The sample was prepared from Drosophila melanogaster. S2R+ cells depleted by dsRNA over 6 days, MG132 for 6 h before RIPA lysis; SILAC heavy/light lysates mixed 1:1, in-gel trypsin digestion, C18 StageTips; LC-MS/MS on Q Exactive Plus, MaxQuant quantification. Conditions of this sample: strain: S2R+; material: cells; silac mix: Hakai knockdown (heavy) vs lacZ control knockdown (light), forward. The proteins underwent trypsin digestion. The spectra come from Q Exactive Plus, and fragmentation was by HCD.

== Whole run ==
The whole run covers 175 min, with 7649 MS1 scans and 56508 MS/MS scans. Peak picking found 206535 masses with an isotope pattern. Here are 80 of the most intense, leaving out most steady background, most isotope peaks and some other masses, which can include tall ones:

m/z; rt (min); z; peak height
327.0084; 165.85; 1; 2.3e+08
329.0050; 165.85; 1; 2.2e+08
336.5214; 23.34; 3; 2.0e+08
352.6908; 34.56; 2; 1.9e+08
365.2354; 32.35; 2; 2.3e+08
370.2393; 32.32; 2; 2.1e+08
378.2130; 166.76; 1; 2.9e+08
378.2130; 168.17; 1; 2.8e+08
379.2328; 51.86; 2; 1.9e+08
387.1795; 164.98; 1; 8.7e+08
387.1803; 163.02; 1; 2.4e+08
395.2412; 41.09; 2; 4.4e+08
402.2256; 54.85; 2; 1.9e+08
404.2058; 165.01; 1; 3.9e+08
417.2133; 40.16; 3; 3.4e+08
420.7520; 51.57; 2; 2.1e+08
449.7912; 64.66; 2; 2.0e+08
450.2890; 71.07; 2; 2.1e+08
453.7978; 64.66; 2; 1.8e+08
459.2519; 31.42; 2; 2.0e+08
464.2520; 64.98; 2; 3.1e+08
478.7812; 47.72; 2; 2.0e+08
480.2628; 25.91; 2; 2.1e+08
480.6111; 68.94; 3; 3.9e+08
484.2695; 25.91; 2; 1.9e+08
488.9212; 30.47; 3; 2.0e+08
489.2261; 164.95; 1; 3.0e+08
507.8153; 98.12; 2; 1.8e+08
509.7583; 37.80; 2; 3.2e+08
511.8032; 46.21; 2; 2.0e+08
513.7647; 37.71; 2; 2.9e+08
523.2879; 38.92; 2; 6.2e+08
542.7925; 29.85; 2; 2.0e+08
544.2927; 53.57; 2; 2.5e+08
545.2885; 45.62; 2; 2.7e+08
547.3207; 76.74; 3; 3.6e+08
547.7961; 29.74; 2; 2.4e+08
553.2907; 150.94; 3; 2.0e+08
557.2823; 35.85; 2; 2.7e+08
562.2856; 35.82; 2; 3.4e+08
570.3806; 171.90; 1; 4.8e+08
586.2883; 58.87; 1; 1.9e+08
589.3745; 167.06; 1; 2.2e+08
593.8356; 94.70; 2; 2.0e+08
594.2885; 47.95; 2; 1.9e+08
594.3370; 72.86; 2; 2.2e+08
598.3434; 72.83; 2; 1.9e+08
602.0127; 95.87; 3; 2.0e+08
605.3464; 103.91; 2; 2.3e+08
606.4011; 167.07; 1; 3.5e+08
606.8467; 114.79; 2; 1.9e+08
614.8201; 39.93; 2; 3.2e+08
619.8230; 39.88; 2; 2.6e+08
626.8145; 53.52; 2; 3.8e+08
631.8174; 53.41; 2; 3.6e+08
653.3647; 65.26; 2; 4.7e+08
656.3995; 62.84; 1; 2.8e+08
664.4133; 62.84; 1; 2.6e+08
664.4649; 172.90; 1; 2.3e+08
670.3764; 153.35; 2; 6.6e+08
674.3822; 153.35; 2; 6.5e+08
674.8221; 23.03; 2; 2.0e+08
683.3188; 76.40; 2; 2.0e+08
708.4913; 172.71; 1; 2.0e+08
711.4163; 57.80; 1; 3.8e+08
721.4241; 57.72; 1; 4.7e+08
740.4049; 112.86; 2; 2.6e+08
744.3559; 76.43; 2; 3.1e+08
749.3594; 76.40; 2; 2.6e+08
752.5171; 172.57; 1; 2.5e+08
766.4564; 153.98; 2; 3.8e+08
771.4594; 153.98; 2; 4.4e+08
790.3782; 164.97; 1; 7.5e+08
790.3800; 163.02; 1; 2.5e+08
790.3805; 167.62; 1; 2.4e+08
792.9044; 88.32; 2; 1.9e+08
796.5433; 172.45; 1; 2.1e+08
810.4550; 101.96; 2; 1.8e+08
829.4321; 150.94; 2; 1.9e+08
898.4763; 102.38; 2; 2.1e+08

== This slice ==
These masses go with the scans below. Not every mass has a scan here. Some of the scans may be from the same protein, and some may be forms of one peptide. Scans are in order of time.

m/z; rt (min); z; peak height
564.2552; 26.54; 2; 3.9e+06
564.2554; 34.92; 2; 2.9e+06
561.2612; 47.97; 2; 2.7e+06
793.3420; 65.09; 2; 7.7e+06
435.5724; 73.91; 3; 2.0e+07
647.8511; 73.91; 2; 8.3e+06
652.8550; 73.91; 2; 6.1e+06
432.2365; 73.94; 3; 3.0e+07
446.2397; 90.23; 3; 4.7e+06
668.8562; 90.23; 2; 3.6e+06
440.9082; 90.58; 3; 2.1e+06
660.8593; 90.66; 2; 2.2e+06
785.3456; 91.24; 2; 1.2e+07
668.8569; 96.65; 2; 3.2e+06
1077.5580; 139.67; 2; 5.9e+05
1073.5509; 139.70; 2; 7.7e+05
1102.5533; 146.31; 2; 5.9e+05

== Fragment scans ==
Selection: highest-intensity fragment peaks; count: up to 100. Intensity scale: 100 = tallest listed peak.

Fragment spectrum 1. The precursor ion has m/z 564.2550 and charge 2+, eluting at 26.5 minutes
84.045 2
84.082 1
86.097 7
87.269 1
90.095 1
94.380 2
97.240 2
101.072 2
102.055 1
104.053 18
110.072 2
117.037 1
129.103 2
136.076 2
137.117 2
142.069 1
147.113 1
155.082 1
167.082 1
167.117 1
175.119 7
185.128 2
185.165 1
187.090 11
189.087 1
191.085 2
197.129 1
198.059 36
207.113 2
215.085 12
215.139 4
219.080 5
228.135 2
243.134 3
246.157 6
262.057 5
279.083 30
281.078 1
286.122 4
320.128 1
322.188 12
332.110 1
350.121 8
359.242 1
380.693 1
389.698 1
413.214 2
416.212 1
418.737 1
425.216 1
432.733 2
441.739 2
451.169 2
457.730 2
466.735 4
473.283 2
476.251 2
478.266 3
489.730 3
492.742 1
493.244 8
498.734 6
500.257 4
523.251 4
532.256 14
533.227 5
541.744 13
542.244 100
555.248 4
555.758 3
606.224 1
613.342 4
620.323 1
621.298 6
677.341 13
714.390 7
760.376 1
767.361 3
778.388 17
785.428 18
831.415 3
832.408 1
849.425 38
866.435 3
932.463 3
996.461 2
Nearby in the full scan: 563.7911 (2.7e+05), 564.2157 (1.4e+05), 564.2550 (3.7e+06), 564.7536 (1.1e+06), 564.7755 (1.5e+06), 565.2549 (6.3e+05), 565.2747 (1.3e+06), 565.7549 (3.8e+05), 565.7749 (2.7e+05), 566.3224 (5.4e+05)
What each peak is: 175.119: y1, 246.157: y2, 359.242: y3, 473.283: y4, 620.323: y5, 677.341: y6, 778.388: y7, 389.698: y7^2, 849.425: y8, 425.216: y8^2, 996.461: y9, 498.734: y9^2, 279.083: b2, 350.121: b3, 451.169: b4, 613.342: y6-CH4SO, 714.390: y7-CH4SO, 760.376: y7-H2O, 380.693: y7-H2O^2, 785.428: y8-CH4SO, 831.415: y8-H2O, 416.212: y8-H2O^2, 932.463: y9-CH4SO, 466.735: y9-CH4SO^2, 489.730: y9-H2O^2, 215.085: b2-CH4SO, 286.122: b3-CH4SO, 332.110: b3-H2O, 532.256: precursor-CH4SO^2, 555.248: precursor-H2O^2, 320.128: int M[+15.9949]AT, 86.097: L/I immonium, 104.053: M immonium
Best match: MM[+15.9949]ATGM[+15.9949]NIAR [secure, 99%]
Protein: Pyruvate kinase (Pyk, O62619)

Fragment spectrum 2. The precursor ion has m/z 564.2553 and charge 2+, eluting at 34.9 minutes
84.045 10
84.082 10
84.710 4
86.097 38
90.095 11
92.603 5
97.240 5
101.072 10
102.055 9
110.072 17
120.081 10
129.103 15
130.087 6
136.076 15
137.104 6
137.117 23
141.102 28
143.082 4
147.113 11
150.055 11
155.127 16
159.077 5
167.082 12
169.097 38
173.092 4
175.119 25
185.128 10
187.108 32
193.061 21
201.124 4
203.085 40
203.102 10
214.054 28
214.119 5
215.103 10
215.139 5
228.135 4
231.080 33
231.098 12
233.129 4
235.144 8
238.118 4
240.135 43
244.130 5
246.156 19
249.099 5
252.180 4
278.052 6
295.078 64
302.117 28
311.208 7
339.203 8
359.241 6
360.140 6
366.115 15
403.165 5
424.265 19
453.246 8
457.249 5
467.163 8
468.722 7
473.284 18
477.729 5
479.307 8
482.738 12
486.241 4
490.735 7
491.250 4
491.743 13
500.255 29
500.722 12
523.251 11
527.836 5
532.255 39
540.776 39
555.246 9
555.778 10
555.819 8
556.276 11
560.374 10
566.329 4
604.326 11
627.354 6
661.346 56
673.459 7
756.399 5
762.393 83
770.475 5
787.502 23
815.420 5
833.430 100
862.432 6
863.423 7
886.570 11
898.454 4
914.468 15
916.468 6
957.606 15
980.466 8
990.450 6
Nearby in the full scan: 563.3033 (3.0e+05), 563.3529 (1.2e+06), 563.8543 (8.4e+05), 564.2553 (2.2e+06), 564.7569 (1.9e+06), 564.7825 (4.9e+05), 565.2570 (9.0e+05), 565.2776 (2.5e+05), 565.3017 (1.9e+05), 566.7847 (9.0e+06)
Same precursor as scan 1, but 8 min later. A modification may sit on another residue here, which would move the fragments between the two sites. Recurring here: scan 1's y1, y2, y3 and y4.
What each peak is: 175.119: y1, 246.156: y2, 359.241: y3, 473.284: y4, 604.326: y5, 661.346: y6, 762.393: y7, 833.430: y8, 980.466: y9, 490.735: y9^2, 295.078: b2, 366.115: b3, 467.163: b4, 815.420: y8-H2O, 916.468: y9-CH4SO, 231.080: b2-CH4SO, 302.117: b3-CH4SO, 403.165: b4-CH4SO, 532.255: precursor-CH4SO^2, 555.246: precursor-H2O^2, 86.097: L/I immonium
Best match: M[+15.9949]M[+15.9949]ATGMNIAR [secure, 99%]
Protein: Pyruvate kinase (Pyk, O62619)

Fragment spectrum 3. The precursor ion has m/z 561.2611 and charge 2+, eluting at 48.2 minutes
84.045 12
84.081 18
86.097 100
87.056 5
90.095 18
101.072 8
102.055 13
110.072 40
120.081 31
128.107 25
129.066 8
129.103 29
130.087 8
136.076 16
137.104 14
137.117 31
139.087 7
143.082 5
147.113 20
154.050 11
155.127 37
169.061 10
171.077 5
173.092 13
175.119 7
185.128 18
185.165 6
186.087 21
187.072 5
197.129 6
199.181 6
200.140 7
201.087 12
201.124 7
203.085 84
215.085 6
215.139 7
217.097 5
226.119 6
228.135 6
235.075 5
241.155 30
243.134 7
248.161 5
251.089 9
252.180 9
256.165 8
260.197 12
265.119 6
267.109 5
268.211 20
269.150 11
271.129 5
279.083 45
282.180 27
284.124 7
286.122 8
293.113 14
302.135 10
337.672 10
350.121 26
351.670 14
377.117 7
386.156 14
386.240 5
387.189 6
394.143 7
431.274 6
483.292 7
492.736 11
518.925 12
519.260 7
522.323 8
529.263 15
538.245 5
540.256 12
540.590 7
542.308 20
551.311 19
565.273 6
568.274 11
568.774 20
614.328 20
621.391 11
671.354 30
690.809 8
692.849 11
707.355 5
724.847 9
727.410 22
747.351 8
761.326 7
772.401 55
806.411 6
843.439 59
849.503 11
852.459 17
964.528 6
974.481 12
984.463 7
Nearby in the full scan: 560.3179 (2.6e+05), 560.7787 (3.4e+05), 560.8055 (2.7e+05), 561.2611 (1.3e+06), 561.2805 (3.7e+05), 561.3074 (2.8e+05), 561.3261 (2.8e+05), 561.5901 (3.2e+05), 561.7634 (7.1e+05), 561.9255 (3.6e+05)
Compared with scan 1, this peptide measures about 5.99 Da lighter. The peaks in common include scan 1's b2 and b3. Moved by the same mass: that scan's y5 to 614.328, y6 to 671.354, y7 to 772.401, y8 to 843.439.
What each peak is: 185.128: y1, 256.165: y2, 483.292: y4, 614.328: y5, 671.354: y6, 772.401: y7, 843.439: y8, 974.481: y9, 279.083: b2, 350.121: b3, 215.085: b2-CH4SO, 286.122: b3-CH4SO, 251.089: a2, 529.263: precursor-CH4SO^2, 86.097: L/I immonium, 87.056: N immonium
Best match: M[+15.9949]MATGMNIAR[+10.0083] [probable, 90%]; MM[+15.9949]ATGMNIAR[+10.0083] [outside chance, 5%]
These differ only in where the modification sits.
Protein: Pyruvate kinase (Pyk, O62619)

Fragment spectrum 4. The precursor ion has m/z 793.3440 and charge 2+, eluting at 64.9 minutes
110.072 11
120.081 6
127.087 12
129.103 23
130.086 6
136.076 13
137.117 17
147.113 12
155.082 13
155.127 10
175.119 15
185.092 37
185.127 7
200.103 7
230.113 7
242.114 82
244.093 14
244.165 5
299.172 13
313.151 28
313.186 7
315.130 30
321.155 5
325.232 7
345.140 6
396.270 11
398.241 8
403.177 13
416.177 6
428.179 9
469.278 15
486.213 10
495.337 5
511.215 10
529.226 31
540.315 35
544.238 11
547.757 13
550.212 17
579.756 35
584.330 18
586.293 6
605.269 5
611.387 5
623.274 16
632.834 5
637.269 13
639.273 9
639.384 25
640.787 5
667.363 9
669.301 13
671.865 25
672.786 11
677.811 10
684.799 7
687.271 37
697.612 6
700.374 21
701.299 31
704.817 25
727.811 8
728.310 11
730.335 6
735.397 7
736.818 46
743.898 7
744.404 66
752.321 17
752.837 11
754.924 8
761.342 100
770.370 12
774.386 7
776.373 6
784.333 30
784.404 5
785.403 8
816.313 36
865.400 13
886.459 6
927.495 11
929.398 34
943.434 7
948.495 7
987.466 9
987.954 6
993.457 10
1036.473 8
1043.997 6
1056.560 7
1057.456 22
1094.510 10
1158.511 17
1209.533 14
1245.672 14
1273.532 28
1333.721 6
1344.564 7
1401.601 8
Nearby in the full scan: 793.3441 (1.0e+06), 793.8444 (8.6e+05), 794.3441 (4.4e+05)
What each peak is: 175.119: y1, 403.177: y2, 550.212: y3, 687.271: y4, 816.313: y5, 929.398: y6, 1057.456: y7, 1158.511: y8, 579.756: y8^2, 1273.532: y9, 637.269: y9^2, 1344.564: y10, 672.786: y10^2, 1401.601: y11, 701.299: y11^2, 736.818: y12^2, 185.092: b2, 242.114: b3, 313.151: b4, 428.179: b5, 529.226: b6, 770.370: b8, 1036.473: b10, 486.213: y3-CH4SO, 623.274: y4-CH4SO, 865.400: y6-CH4SO, 993.457: y7-CH4SO, 1094.510: y8-CH4SO, 547.757: y8-CH4SO^2, 1209.533: y9-CH4SO, 605.269: y9-CH4SO^2, 640.787: y10-CH4SO^2, 669.301: y11-CH4SO^2, 704.817: y12-CH4SO^2, 727.811: y12-H2O^2, 728.310: y12-NH3^2, 511.215: b6-H2O, 639.273: b7-H2O, 761.342: precursor-CH4SO^2, 784.333: precursor-H2O^2, 200.103: int AGA, 230.113: int TQ, 244.093: int GAD, 315.130: int AGAD, 345.140: int DTQ, 416.177: int ADTQ, 110.072: H immonium
Best match: [+42.0106]-AAGADTQLEHM[+15.9949]C[+125.0477]R [secure, 99%]
Protein: Pyruvate kinase (Pyk, O62619)

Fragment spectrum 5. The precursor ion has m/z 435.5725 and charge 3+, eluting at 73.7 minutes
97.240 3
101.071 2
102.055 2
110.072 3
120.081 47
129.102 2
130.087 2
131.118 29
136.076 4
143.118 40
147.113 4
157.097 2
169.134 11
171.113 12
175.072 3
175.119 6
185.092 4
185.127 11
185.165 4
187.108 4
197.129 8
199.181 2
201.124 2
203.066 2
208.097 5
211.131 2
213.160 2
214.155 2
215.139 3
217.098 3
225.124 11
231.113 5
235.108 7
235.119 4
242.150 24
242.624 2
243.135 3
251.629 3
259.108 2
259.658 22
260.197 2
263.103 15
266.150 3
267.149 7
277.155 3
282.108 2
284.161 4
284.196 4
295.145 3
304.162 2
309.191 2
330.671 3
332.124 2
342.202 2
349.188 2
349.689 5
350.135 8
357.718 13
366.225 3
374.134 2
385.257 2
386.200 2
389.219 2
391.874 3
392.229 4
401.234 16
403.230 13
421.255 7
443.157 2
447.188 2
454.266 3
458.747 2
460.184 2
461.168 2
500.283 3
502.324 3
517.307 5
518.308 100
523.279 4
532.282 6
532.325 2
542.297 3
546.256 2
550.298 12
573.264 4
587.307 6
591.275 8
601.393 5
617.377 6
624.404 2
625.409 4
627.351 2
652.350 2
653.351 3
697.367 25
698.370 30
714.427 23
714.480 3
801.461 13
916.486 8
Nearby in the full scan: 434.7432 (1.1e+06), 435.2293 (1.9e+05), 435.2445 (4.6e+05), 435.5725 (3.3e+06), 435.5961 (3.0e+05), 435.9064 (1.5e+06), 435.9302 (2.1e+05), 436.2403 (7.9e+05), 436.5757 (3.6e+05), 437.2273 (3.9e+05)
What each peak is: 185.127: y1, 284.196: y2, 421.255: y3, 211.131: y3^2, 518.308: y4, 259.658: y4^2, 617.377: y5, 309.191: y5^2, 714.427: y6, 357.718: y6^2, 801.461: y7, 401.234: y7^2, 916.486: y8, 458.747: y8^2, 532.282: y9^2, 242.150: b2, 389.219: b3, 591.275: b5, 392.229: y7-H2O^2, 523.279: y9-H2O^2, 587.307: y10-H2O^2, 225.124: b2-NH3, 573.264: b5-H2O, 214.155: a2, 157.097: int SP-CO, 169.134: int PV-CO, 175.072: int DS-CO, 185.092: int SP, 197.129: int PV, 203.066: int DS, 235.108: int FD-CO, 235.119: int PH, 263.103: int FD, 266.150: int SPV-H2O, 284.161: int SPV, 332.124: int FDS-H2O, 350.135: int FDS, 447.188: int FDSP, 101.071: Q immonium, 110.072: H immonium, 120.081: F immonium
Best match: LQFDSPVPHVR[+10.0083] [secure, 99%]
Protein: Pyruvate kinase (Pyk, O62619)

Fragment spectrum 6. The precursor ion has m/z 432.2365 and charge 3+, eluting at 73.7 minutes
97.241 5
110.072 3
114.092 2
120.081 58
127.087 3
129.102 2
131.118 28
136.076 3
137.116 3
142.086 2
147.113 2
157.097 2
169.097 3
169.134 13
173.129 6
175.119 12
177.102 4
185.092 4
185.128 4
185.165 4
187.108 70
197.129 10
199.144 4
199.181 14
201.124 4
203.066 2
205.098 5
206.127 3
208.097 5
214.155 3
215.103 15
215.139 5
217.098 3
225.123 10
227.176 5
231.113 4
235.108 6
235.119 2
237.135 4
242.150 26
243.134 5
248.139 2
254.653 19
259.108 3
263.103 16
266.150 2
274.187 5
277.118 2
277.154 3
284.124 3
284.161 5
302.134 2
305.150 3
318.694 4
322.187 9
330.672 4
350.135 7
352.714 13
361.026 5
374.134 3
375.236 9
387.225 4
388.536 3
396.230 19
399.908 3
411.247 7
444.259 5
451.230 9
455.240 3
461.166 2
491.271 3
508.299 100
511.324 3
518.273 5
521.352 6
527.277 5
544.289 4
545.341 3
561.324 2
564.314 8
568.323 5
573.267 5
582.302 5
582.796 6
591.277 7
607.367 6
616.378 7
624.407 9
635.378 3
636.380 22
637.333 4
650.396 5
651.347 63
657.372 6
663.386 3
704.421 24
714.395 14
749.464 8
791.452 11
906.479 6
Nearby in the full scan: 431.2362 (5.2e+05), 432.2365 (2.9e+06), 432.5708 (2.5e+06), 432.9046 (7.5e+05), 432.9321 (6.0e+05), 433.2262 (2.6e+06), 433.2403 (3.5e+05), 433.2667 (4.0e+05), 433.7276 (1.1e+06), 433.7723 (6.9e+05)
Against scan 5, the neutral mass is about 10.01 Da lighter. The peaks in common include scan 5's b2 and b5. Shifted by that mass, divided by the ion's charge: scan 5's y1 to 175.119, y2 to 274.187, y3 to 411.247, y3^2 to 206.127, y4 to 508.299.
What each peak is: 175.119: y1, 274.187: y2, 411.247: y3, 206.127: y3^2, 508.299: y4, 254.653: y4^2, 607.367: y5, 704.421: y6, 352.714: y6^2, 791.452: y7, 396.230: y7^2, 906.479: y8, 527.277: y9^2, 242.150: b2, 591.277: b5, 491.271: y4-NH3, 387.225: y7-H2O^2, 518.273: y9-H2O^2, 582.302: y10-H2O^2, 582.796: y10-NH3^2, 225.123: b2-NH3, 573.267: b5-H2O, 214.155: a2, 157.097: int SP-CO, 169.134: int PV-CO, 185.092: int SP, 197.129: int PV, 203.066: int DS, 235.108: int FD-CO, 235.119: int PH, 263.103: int FD, 266.150: int SPV-H2O, 284.161: int SPV, 350.135: int FDS, 110.072: H immonium, 120.081: F immonium
Best match: LQFDSPVPHVR [secure, 99%]
Protein: Pyruvate kinase (Pyk, O62619)
Likely also present: VHAFIIAELRK, charge 3, m/z 432.93; its peaks: 147.113: y1, 237.135: b2, 455.240: b4, 545.341: y4, 568.323: b5, 616.378: y5

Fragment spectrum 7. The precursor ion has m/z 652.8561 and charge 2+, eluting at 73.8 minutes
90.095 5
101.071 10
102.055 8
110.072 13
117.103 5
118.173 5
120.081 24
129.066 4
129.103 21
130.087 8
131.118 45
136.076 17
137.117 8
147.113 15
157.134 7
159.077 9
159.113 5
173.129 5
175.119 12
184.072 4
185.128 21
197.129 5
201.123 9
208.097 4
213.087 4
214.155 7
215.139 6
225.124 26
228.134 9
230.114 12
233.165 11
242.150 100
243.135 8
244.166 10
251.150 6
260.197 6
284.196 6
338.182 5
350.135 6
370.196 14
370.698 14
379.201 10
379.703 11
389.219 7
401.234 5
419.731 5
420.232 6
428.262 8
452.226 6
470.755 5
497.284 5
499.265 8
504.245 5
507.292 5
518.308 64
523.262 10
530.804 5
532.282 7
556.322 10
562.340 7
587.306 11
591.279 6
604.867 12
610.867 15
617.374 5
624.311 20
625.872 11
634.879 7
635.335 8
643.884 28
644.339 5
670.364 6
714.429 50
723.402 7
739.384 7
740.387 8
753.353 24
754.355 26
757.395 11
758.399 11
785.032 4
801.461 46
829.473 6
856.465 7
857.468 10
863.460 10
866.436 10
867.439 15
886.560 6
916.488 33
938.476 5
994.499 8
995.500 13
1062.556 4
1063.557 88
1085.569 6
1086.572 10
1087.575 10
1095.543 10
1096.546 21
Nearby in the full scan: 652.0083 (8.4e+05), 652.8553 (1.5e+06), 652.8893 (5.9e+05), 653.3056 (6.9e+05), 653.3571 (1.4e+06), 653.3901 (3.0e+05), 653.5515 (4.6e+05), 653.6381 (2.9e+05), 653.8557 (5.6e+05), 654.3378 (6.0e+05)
Same neutral mass as scan 5, at another charge and at about the same time. The peaks in common include that scan's y2, y4, y5, y6, y7, y7^2, y8 and y9^2.
What each peak is: 185.128: y1, 284.196: y2, 518.308: y4, 617.374: y5, 714.429: y6, 801.461: y7, 401.234: y7^2, 916.488: y8, 1063.557: y9, 532.282: y9^2, 242.150: b2, 389.219: b3, 504.245: b4, 591.279: b5, 587.306: y10-H2O^2, 225.124: b2-NH3, 866.436: b8-H2O, 214.155: a2, 644.339: precursor-NH3^2, 197.129: int PV, 350.135: int FDS, 101.071: Q immonium, 110.072: H immonium, 120.081: F immonium
Best match: LQFDSPVPHVR[+10.0083] [secure, 99%]
Protein: Pyruvate kinase (Pyk, O62619)

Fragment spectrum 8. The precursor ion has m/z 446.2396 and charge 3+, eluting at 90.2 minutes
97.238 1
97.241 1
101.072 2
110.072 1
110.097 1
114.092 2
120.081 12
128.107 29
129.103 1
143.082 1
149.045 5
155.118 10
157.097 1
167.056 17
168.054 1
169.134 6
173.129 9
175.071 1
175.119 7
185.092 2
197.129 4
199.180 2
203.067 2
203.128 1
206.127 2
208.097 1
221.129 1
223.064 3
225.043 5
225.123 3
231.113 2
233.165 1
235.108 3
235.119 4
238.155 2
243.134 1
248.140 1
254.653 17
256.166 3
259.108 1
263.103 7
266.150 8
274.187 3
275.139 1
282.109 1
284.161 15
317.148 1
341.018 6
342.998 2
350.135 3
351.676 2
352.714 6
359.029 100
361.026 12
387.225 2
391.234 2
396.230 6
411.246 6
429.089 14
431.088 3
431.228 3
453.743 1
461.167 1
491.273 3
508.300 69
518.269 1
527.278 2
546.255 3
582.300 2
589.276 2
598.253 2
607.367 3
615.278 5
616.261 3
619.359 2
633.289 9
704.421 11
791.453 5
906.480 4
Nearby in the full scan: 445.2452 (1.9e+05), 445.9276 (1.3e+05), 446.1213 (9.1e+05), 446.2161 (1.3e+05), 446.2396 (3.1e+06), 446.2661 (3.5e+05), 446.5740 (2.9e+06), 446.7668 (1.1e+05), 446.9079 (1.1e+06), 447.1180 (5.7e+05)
Compared with scan 6, this peptide measures about 42.01 Da heavier. Recurring here: scan 6's y4^2, y5, y6, y6^2, y7, y7^2, y8 and y9^2. Shifted by that mass: scan 6's b2 to 284.161, b5 to 633.289.
What each peak is: 175.119: y1, 274.187: y2, 411.246: y3, 206.127: y3^2, 508.300: y4, 254.653: y4^2, 607.367: y5, 704.421: y6, 352.714: y6^2, 791.453: y7, 396.230: y7^2, 906.480: y8, 453.743: y8^2, 527.278: y9^2, 284.161: b2, 431.228: b3, 546.255: b4, 633.289: b5, 491.273: y4-NH3, 387.225: y7-H2O^2, 518.269: y9-H2O^2, 582.300: y10-H2O^2, 266.150: b2-H2O, 615.278: b5-H2O, 616.261: b5-NH3, 128.107: a1, 256.166: a2, 157.097: int SP-CO, 169.134: int PV-CO, 175.071: int DS-CO, 185.092: int SP, 197.129: int PV, 203.067: int DS, 235.108: int FD-CO, 235.119: int PH, 263.103: int FD, 350.135: int FDS, 101.072: Q immonium, 110.072: H immonium, 120.081: F immonium
Best match: [+42.0106]-LQFDSPVPHVR [probable, 85%]
Protein: Pyruvate kinase (Pyk, O62619)

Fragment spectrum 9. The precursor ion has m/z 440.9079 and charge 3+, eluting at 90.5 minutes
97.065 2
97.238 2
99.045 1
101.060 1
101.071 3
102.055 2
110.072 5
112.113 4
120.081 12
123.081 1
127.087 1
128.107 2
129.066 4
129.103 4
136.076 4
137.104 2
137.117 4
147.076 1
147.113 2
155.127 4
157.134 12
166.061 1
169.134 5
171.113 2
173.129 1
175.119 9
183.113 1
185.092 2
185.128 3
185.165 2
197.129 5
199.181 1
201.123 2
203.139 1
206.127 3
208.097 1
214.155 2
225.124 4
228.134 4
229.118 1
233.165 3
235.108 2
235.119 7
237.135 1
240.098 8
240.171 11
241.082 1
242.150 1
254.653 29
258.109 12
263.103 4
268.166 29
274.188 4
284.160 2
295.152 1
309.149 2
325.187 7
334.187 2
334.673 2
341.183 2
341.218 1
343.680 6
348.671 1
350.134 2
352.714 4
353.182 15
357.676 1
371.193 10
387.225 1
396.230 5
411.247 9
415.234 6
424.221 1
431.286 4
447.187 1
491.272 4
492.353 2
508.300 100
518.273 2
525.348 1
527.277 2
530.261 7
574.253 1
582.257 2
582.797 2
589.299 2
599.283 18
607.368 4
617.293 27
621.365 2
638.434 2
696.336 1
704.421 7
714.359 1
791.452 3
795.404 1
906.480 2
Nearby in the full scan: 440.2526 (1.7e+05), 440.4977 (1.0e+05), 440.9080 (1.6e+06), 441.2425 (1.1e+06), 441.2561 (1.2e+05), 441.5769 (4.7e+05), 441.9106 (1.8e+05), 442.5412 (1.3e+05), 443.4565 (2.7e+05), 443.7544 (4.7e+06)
Relative to scan 6, the neutral mass is about 26.01 Da heavier. Recurring here: scan 6's y4^2, y5, y6, y6^2, y7, y7^2, y8 and y9^2. Moved by the same mass: scan 6's b2 to 268.166, b5 to 617.293.
What each peak is: 175.119: y1, 274.188: y2, 411.247: y3, 206.127: y3^2, 508.300: y4, 254.653: y4^2, 607.368: y5, 704.421: y6, 352.714: y6^2, 791.452: y7, 396.230: y7^2, 906.480: y8, 527.277: y9^2, 268.166: b2, 415.234: b3, 530.261: b4, 617.293: b5, 491.272: y4-NH3, 387.225: y7-H2O^2, 518.273: y9-H2O^2, 582.797: y10-NH3^2, 599.283: b5-H2O, 696.336: b6-H2O, 795.404: b7-H2O, 112.113: a1, 240.171: a2, 589.299: a5, 169.134: int PV-CO, 185.092: int SP, 197.129: int PV, 235.108: int FD-CO, 235.119: int PH, 237.135: int HV, 263.103: int FD, 284.160: int SPV, 334.187: int VPH, 350.134: int FDS, 447.187: int FDSP, 101.071: Q immonium, 110.072: H immonium, 120.081: F immonium
Best match: [+26.0157]-LQFDSPVPHVR [probable, 90%]
Protein: Pyruvate kinase (Pyk, O62619)

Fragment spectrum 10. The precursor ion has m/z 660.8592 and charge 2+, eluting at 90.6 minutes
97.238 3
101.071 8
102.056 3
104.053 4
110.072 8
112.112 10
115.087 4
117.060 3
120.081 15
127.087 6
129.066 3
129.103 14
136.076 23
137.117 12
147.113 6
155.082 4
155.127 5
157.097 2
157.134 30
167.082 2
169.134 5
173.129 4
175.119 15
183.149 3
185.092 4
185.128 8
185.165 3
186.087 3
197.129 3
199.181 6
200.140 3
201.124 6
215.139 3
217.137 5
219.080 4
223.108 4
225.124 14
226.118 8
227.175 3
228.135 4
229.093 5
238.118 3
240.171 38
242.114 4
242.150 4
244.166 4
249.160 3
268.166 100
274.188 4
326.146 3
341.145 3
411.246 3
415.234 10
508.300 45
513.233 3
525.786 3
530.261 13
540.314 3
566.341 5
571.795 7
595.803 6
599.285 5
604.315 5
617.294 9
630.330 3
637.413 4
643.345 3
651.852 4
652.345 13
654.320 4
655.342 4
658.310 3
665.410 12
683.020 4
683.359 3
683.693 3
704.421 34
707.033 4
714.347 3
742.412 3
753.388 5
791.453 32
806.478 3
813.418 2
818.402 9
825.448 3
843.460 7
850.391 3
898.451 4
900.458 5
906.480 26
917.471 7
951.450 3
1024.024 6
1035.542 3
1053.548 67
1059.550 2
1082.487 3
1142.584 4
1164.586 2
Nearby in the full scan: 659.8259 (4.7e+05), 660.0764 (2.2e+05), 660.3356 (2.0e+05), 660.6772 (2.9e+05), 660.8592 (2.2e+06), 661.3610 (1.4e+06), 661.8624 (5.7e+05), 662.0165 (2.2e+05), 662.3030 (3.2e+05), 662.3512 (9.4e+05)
The same neutral mass as scan 9, at another charge and at about the same time. Shared peaks include scan 9's b5, y1, y2, y3, y4, y6, y7 and y8.
What each peak is: 175.119: y1, 274.188: y2, 411.246: y3, 508.300: y4, 704.421: y6, 791.453: y7, 906.480: y8, 1053.548: y9, 268.166: b2, 415.234: b3, 530.261: b4, 617.294: b5, 714.347: b6, 813.418: b7, 1035.542: y9-H2O, 1164.586: y10-NH3, 513.233: b4-NH3, 599.285: b5-H2O, 112.112: a1, 240.171: a2, 651.852: precursor-H2O^2, 652.345: precursor-NH3^2, 157.097: int SP-CO, 167.082: int SP-H2O, 169.134: int PV-CO, 185.092: int SP, 197.129: int PV, 101.071: Q immonium, 110.072: H immonium, 120.081: F immonium
Best match: [+26.0157]-LQFDSPVPHVR [favoured, 80%]
Protein: Pyruvate kinase (Pyk, O62619), if the peptide is right

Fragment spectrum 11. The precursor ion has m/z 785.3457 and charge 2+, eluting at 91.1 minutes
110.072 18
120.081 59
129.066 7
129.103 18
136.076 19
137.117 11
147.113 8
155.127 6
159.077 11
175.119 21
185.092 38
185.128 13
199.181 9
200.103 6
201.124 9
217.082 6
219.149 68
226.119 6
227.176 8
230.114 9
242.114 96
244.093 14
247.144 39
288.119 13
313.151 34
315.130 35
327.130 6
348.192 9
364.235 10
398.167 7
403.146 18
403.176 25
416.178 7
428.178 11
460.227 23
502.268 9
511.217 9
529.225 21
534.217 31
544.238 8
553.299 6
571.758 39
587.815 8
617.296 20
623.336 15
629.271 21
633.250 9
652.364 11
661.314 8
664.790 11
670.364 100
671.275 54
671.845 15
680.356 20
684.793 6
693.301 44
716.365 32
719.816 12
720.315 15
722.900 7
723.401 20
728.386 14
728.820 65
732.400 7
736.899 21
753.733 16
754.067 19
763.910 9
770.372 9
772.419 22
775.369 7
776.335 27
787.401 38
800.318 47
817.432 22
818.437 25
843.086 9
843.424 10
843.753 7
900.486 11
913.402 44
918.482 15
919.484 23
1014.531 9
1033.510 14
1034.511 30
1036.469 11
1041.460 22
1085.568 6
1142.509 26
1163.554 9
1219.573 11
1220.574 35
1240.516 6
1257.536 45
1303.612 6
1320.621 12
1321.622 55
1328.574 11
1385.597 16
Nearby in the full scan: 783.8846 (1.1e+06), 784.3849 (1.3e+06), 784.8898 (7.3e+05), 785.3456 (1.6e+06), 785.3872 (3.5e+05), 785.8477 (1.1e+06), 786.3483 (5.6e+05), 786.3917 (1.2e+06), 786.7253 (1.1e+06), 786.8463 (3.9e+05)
Against scan 4, the neutral mass is about 16.00 Da lighter. The peaks in common include scan 4's b3, b4, b5, b6, b8, b10, y1 and y2. Shifted by that mass: that scan's y3 to 534.217, y4 to 671.275, y5 to 800.318, y6 to 913.402, y7 to 1041.460.
What each peak is: 175.119: y1, 403.176: y2, 534.217: y3, 671.275: y4, 800.318: y5, 913.402: y6, 1041.460: y7, 1142.509: y8, 571.758: y8^2, 1257.536: y9, 629.271: y9^2, 1328.574: y10, 664.790: y10^2, 1385.597: y11, 693.301: y11^2, 728.820: y12^2, 185.092: b2, 242.114: b3, 313.151: b4, 428.178: b5, 529.225: b6, 770.372: b8, 1036.469: b10, 1240.516: y9-NH3, 684.793: y11-NH3^2, 719.816: y12-H2O^2, 511.217: b6-H2O, 776.335: precursor-H2O^2, 129.066: int AG, 200.103: int AGA, 217.082: int DT, 230.114: int TQ, 244.093: int GAD, 288.119: int ADT, 315.130: int AGAD, 416.178: int ADTQ, 110.072: H immonium, 720.315: y12-H2O^2 13C
Best match: [+42.0106]-AAGADTQLEHMC[+125.0477]R [secure, 99%]
Protein: Pyruvate kinase (Pyk, O62619)
Likely also present: FVTGEDTFPLGNNR, charge 2, m/z 783.88; its peaks: 247.144: b2, 348.192: b3, 460.227: y4, 670.364: y6, 817.432: y7, 918.482: y8, 1033.510: y9, 1219.573: y11, 1320.621: y12

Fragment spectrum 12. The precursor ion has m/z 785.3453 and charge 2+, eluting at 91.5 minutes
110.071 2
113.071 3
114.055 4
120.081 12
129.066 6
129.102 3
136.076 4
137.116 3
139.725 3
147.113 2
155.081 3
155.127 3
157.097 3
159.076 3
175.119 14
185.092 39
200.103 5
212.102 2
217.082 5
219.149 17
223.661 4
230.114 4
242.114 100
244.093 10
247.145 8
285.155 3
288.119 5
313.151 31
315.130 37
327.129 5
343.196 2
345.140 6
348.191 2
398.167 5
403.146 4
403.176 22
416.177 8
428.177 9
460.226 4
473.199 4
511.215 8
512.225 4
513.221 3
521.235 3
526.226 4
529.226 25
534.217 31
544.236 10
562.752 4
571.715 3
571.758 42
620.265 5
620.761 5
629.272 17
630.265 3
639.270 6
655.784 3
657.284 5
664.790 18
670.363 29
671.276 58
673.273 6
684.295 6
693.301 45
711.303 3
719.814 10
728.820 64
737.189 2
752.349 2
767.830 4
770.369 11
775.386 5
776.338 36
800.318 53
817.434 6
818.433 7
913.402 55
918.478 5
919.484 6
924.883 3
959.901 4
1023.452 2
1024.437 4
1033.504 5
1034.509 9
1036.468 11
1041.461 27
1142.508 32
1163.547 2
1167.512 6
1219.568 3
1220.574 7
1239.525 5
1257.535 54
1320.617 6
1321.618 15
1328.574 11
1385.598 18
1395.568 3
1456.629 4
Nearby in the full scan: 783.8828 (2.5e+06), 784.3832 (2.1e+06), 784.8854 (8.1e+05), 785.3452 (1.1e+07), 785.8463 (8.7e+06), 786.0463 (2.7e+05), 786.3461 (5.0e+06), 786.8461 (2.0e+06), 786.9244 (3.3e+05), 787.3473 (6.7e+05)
The same precursor as scan 11 and at about the same time. The peaks in common include that scan's y8^2, y9, y9^2, y10, y10^2, y11, y11^2 and y12^2.
What each peak is: 175.119: y1, 403.176: y2, 534.217: y3, 671.276: y4, 800.318: y5, 913.402: y6, 1041.461: y7, 521.235: y7^2, 1142.508: y8, 571.758: y8^2, 1257.535: y9, 629.272: y9^2, 1328.574: y10, 664.790: y10^2, 1385.598: y11, 693.301: y11^2, 1456.629: y12, 728.820: y12^2, 114.055: b1, 185.092: b2, 242.114: b3, 313.151: b4, 428.177: b5, 529.226: b6, 657.284: b7, 770.369: b8, 1036.468: b10, 1167.512: b11, 1395.568: b12, 1023.452: y7-H2O, 1024.437: y7-NH3, 512.225: y7-H2O^2, 562.752: y8-H2O^2, 1239.525: y9-H2O, 620.265: y9-H2O^2, 620.761: y9-NH3^2, 655.784: y10-H2O^2, 684.295: y11-H2O^2, 719.814: y12-H2O^2, 511.215: b6-H2O, 639.270: b7-H2O, 157.097: a2, 285.155: a4, 776.338: precursor-H2O^2, 129.066: int AG, 200.103: int AGA, 212.102: int TQ-H2O, 217.082: int DT, 230.114: int TQ, 244.093: int GAD, 288.119: int ADT, 315.130: int AGAD, 327.129: int DTQ-H2O, 343.196: int TQL, 345.140: int DTQ, 416.177: int ADTQ, 110.071: H immonium
Best match: [+42.0106]-AAGADTQLEHMC[+125.0477]R [secure, 99%]
Protein: Pyruvate kinase (Pyk, O62619)
Likely also present: FVTGEDTFPLGNNR, charge 2, m/z 783.88; its peaks: 247.145: b2, 348.191: b3, 460.226: y4, 670.363: y6, 817.434: y7, 918.478: y8, 1033.504: y9, 1219.568: y11, 1320.617: y12

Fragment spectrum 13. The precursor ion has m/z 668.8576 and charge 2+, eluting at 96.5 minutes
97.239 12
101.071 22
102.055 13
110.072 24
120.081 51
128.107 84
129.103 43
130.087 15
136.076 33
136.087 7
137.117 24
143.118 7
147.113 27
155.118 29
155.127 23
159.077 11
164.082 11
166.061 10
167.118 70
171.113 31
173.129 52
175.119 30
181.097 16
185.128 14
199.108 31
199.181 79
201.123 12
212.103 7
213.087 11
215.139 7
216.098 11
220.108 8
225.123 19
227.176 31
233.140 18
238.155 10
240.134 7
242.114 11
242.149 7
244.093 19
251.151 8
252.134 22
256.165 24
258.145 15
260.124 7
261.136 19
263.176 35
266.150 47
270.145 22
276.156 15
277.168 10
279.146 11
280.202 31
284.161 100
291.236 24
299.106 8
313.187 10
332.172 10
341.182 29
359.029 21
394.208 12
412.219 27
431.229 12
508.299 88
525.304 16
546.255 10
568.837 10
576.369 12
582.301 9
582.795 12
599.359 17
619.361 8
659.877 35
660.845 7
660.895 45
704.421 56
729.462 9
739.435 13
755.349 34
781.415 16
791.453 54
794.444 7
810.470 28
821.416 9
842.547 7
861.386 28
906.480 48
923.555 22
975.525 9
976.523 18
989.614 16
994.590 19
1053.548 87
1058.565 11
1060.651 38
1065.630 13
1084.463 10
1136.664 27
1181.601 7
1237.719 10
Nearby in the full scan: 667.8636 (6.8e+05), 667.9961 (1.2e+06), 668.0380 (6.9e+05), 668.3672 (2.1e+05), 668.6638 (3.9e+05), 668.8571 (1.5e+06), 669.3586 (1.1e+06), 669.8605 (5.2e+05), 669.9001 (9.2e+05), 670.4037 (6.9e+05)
The same neutral mass as scan 8, at another charge, but 6 min later. Recurring here: that scan's b2, b3, b4, y1, y4, y6, y7 and y8.
What each peak is: 175.119: y1, 508.299: y4, 704.421: y6, 791.453: y7, 906.480: y8, 1053.548: y9, 1181.601: y10, 284.161: b2, 431.229: b3, 546.255: b4, 582.301: y10-H2O^2, 582.795: y10-NH3^2, 266.150: b2-H2O, 128.107: a1, 256.165: a2, 101.071: Q immonium, 110.072: H immonium, 120.081: F immonium
Best match: [+42.0106]-LQFDSPVPHVR [favoured, 80%]
Protein: Pyruvate kinase (Pyk, O62619), if the peptide is right

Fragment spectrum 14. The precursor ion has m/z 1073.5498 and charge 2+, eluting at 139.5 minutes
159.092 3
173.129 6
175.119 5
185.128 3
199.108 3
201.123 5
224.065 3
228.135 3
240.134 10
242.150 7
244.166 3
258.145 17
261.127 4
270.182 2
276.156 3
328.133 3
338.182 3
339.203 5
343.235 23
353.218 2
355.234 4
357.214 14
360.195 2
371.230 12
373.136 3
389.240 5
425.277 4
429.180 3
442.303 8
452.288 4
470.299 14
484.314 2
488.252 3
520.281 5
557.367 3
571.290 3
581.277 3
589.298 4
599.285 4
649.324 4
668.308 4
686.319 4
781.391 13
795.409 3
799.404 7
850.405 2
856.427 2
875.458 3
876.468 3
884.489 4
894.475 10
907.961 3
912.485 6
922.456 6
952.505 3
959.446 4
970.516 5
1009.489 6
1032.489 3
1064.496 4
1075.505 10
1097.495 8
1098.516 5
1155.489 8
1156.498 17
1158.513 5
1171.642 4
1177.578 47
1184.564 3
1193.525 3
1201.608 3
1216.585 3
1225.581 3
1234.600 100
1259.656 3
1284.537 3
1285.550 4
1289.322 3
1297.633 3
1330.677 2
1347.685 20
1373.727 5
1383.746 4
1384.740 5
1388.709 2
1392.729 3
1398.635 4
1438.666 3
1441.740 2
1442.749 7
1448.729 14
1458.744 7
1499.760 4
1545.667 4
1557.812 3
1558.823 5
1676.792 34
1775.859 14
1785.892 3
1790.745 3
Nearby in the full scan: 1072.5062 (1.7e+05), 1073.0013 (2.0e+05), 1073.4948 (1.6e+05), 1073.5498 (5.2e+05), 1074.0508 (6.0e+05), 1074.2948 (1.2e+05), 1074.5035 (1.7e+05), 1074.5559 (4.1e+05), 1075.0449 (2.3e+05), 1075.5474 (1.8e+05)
What each peak is: 276.156: y2, 389.240: y3, 520.281: y4, 649.324: y5, 922.456: y8, 1009.489: y9, 1177.578: y11, 589.298: y11^2, 1234.600: y12, 1347.685: y13, 1448.729: y14, 1676.792: y15, 1775.859: y16, 201.123: b2, 258.145: b3, 371.230: b4, 470.299: b5, 799.404: b7, 912.485: b8, 1216.585: y12-H2O, 240.134: b3-H2O, 353.218: b4-H2O, 452.288: b5-H2O, 781.391: b7-H2O, 894.475: b8-H2O, 173.129: a2, 343.235: a4, 442.303: a5, 884.489: a8, 270.182: int GIV, 328.133: int VC[+125.0477], 339.203: int IGPA, 357.214: int SGIV, 429.180: int VC[+125.0477]T
Best match: LSGIVC[+125.0477]TIGPASSSVEMLEK [secure, 99%]
Protein: Pyruvate kinase (Pyk, O62619)

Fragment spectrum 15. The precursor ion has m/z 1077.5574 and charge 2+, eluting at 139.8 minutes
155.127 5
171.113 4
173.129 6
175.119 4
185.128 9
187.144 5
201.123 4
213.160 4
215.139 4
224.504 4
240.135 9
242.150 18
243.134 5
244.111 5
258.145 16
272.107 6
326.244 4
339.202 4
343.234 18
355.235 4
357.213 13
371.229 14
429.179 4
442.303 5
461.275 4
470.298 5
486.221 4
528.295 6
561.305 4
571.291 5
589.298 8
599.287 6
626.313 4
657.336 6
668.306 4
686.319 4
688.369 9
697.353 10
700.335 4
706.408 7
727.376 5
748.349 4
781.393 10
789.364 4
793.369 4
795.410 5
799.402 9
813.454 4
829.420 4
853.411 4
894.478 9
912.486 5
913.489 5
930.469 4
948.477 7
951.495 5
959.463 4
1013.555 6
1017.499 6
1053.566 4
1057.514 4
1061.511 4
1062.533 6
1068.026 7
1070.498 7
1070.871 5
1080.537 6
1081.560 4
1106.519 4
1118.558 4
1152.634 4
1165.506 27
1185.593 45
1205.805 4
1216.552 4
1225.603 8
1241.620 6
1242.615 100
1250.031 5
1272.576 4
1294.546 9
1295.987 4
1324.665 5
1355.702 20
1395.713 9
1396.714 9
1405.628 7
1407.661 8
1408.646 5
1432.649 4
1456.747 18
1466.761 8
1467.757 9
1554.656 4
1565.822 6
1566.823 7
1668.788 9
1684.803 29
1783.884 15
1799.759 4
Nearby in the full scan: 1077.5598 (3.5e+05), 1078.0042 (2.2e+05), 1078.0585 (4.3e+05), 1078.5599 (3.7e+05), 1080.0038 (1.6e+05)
Against scan 14, the neutral mass is about 8.02 Da heavier. The peaks in common include scan 14's b2, b3, b4, b5, b7 and b8. Moved by the same mass: scan 14's y4 to 528.295, y5 to 657.336, y8 to 930.469, y9 to 1017.499, y11 to 1185.593.
What each peak is: 155.127: y1, 528.295: y4, 657.336: y5, 930.469: y8, 1017.499: y9, 1185.593: y11, 1242.615: y12, 1355.702: y13, 1456.747: y14, 1684.803: y15, 1783.884: y16, 201.123: b2, 258.145: b3, 371.229: b4, 470.298: b5, 799.402: b7, 912.486: b8, 240.135: b3-H2O, 781.393: b7-H2O, 894.478: b8-H2O, 951.495: b9-H2O, 173.129: a2, 343.234: a4, 442.303: a5, 171.113: int GI, 187.144: int TI-CO, 213.160: int IV, 215.139: int TI, 243.134: int LE, 339.202: int IGPA, 357.213: int SGIV, 429.179: int VC[+125.0477]T
Best match: LSGIVC[+125.0477]TIGPASSSVEMLEK[+8.0142] [secure, 99%]
Protein: Pyruvate kinase (Pyk, O62619)

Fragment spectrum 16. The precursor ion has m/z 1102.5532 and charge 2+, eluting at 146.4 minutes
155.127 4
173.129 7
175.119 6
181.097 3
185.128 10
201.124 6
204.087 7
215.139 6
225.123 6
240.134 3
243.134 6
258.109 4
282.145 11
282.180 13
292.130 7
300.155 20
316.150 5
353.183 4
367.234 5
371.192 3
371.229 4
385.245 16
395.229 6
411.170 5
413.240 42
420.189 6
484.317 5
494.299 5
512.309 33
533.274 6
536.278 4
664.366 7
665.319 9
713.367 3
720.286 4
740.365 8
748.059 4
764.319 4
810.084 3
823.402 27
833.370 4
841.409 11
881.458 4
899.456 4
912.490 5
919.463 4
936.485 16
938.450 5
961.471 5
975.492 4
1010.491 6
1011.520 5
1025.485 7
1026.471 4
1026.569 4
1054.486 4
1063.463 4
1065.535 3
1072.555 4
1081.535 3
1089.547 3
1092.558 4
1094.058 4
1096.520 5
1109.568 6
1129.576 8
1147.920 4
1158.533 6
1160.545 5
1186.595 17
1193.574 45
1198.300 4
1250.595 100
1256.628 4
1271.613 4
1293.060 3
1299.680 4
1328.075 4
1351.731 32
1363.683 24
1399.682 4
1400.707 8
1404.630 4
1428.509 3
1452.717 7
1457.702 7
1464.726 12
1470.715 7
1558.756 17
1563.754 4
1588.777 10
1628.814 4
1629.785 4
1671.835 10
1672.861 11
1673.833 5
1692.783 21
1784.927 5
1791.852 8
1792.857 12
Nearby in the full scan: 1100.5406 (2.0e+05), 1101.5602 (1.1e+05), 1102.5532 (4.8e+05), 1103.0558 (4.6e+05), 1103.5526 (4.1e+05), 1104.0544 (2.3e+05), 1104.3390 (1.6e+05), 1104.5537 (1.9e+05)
What each peak is: 536.278: y4, 665.319: y5, 938.450: y8, 1025.485: y9, 1096.520: y10, 1193.574: y11, 1250.595: y12, 1363.683: y13, 1464.726: y14, 1692.783: y15, 1791.852: y16, 243.134: b2, 300.155: b3, 413.240: b4, 512.309: b5, 740.365: b6, 841.409: b7, 1011.520: b9, 371.229: y3-H2O, 1129.576: y11-CH4SO, 1186.595: y12-CH4SO, 1299.680: y13-CH4SO, 225.123: b2-H2O, 282.145: b3-H2O, 395.229: b4-H2O, 494.299: b5-H2O, 823.402: b7-H2O, 936.485: b8-H2O, 215.139: a2, 385.245: a4, 484.317: a5, 316.150: int SVE, 1792.857: y16 13C
Best match: [+42.0106]-LSGIVC[+125.0477]TIGPASSSVEM[+15.9949]LEK [probable, 85%]
Protein: Pyruvate kinase (Pyk, O62619)

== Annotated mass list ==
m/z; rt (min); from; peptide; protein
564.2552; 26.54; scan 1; MM[+15.9949]ATGM[+15.9949]NIAR; Pyk
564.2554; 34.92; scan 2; M[+15.9949]M[+15.9949]ATGMNIAR; Pyk
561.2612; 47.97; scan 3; M[+15.9949]MATGMNIAR[+10.0083] (site uncertain); Pyk
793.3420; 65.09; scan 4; [+42.0106]-AAGADTQLEHM[+15.9949]C[+125.0477]R; Pyk
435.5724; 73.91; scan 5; LQFDSPVPHVR[+10.0083]; Pyk
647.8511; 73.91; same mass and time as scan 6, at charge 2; LQFDSPVPHVR; Pyk
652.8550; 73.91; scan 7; LQFDSPVPHVR[+10.0083]; Pyk
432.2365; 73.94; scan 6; LQFDSPVPHVR; Pyk
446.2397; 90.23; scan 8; [+42.0106]-LQFDSPVPHVR; Pyk
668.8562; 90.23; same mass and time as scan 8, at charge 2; [+42.0106]-LQFDSPVPHVR; Pyk
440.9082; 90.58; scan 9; [+26.0157]-LQFDSPVPHVR; Pyk
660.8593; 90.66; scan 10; [+26.0157]-LQFDSPVPHVR (uncertain); Pyk, if the peptide is right
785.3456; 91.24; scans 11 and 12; [+42.0106]-AAGADTQLEHMC[+125.0477]R; Pyk
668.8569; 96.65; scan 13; [+42.0106]-LQFDSPVPHVR (uncertain); Pyk, if the peptide is right
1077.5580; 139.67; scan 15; LSGIVC[+125.0477]TIGPASSSVEMLEK[+8.0142]; Pyk
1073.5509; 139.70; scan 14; LSGIVC[+125.0477]TIGPASSSVEMLEK; Pyk
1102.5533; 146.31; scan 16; [+42.0106]-LSGIVC[+125.0477]TIGPASSSVEM[+15.9949]LEK; Pyk

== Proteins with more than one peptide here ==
- Scans 1, 2, 3, 4, 5, 6, 7, 8, 9, 11, 12, 14, 15 and 16: 4 peptides of Pyruvate kinase (Pyk, O62619). These scans cover residues 23-76 of its 533 residues. Scans 10 and 13 may belong here too.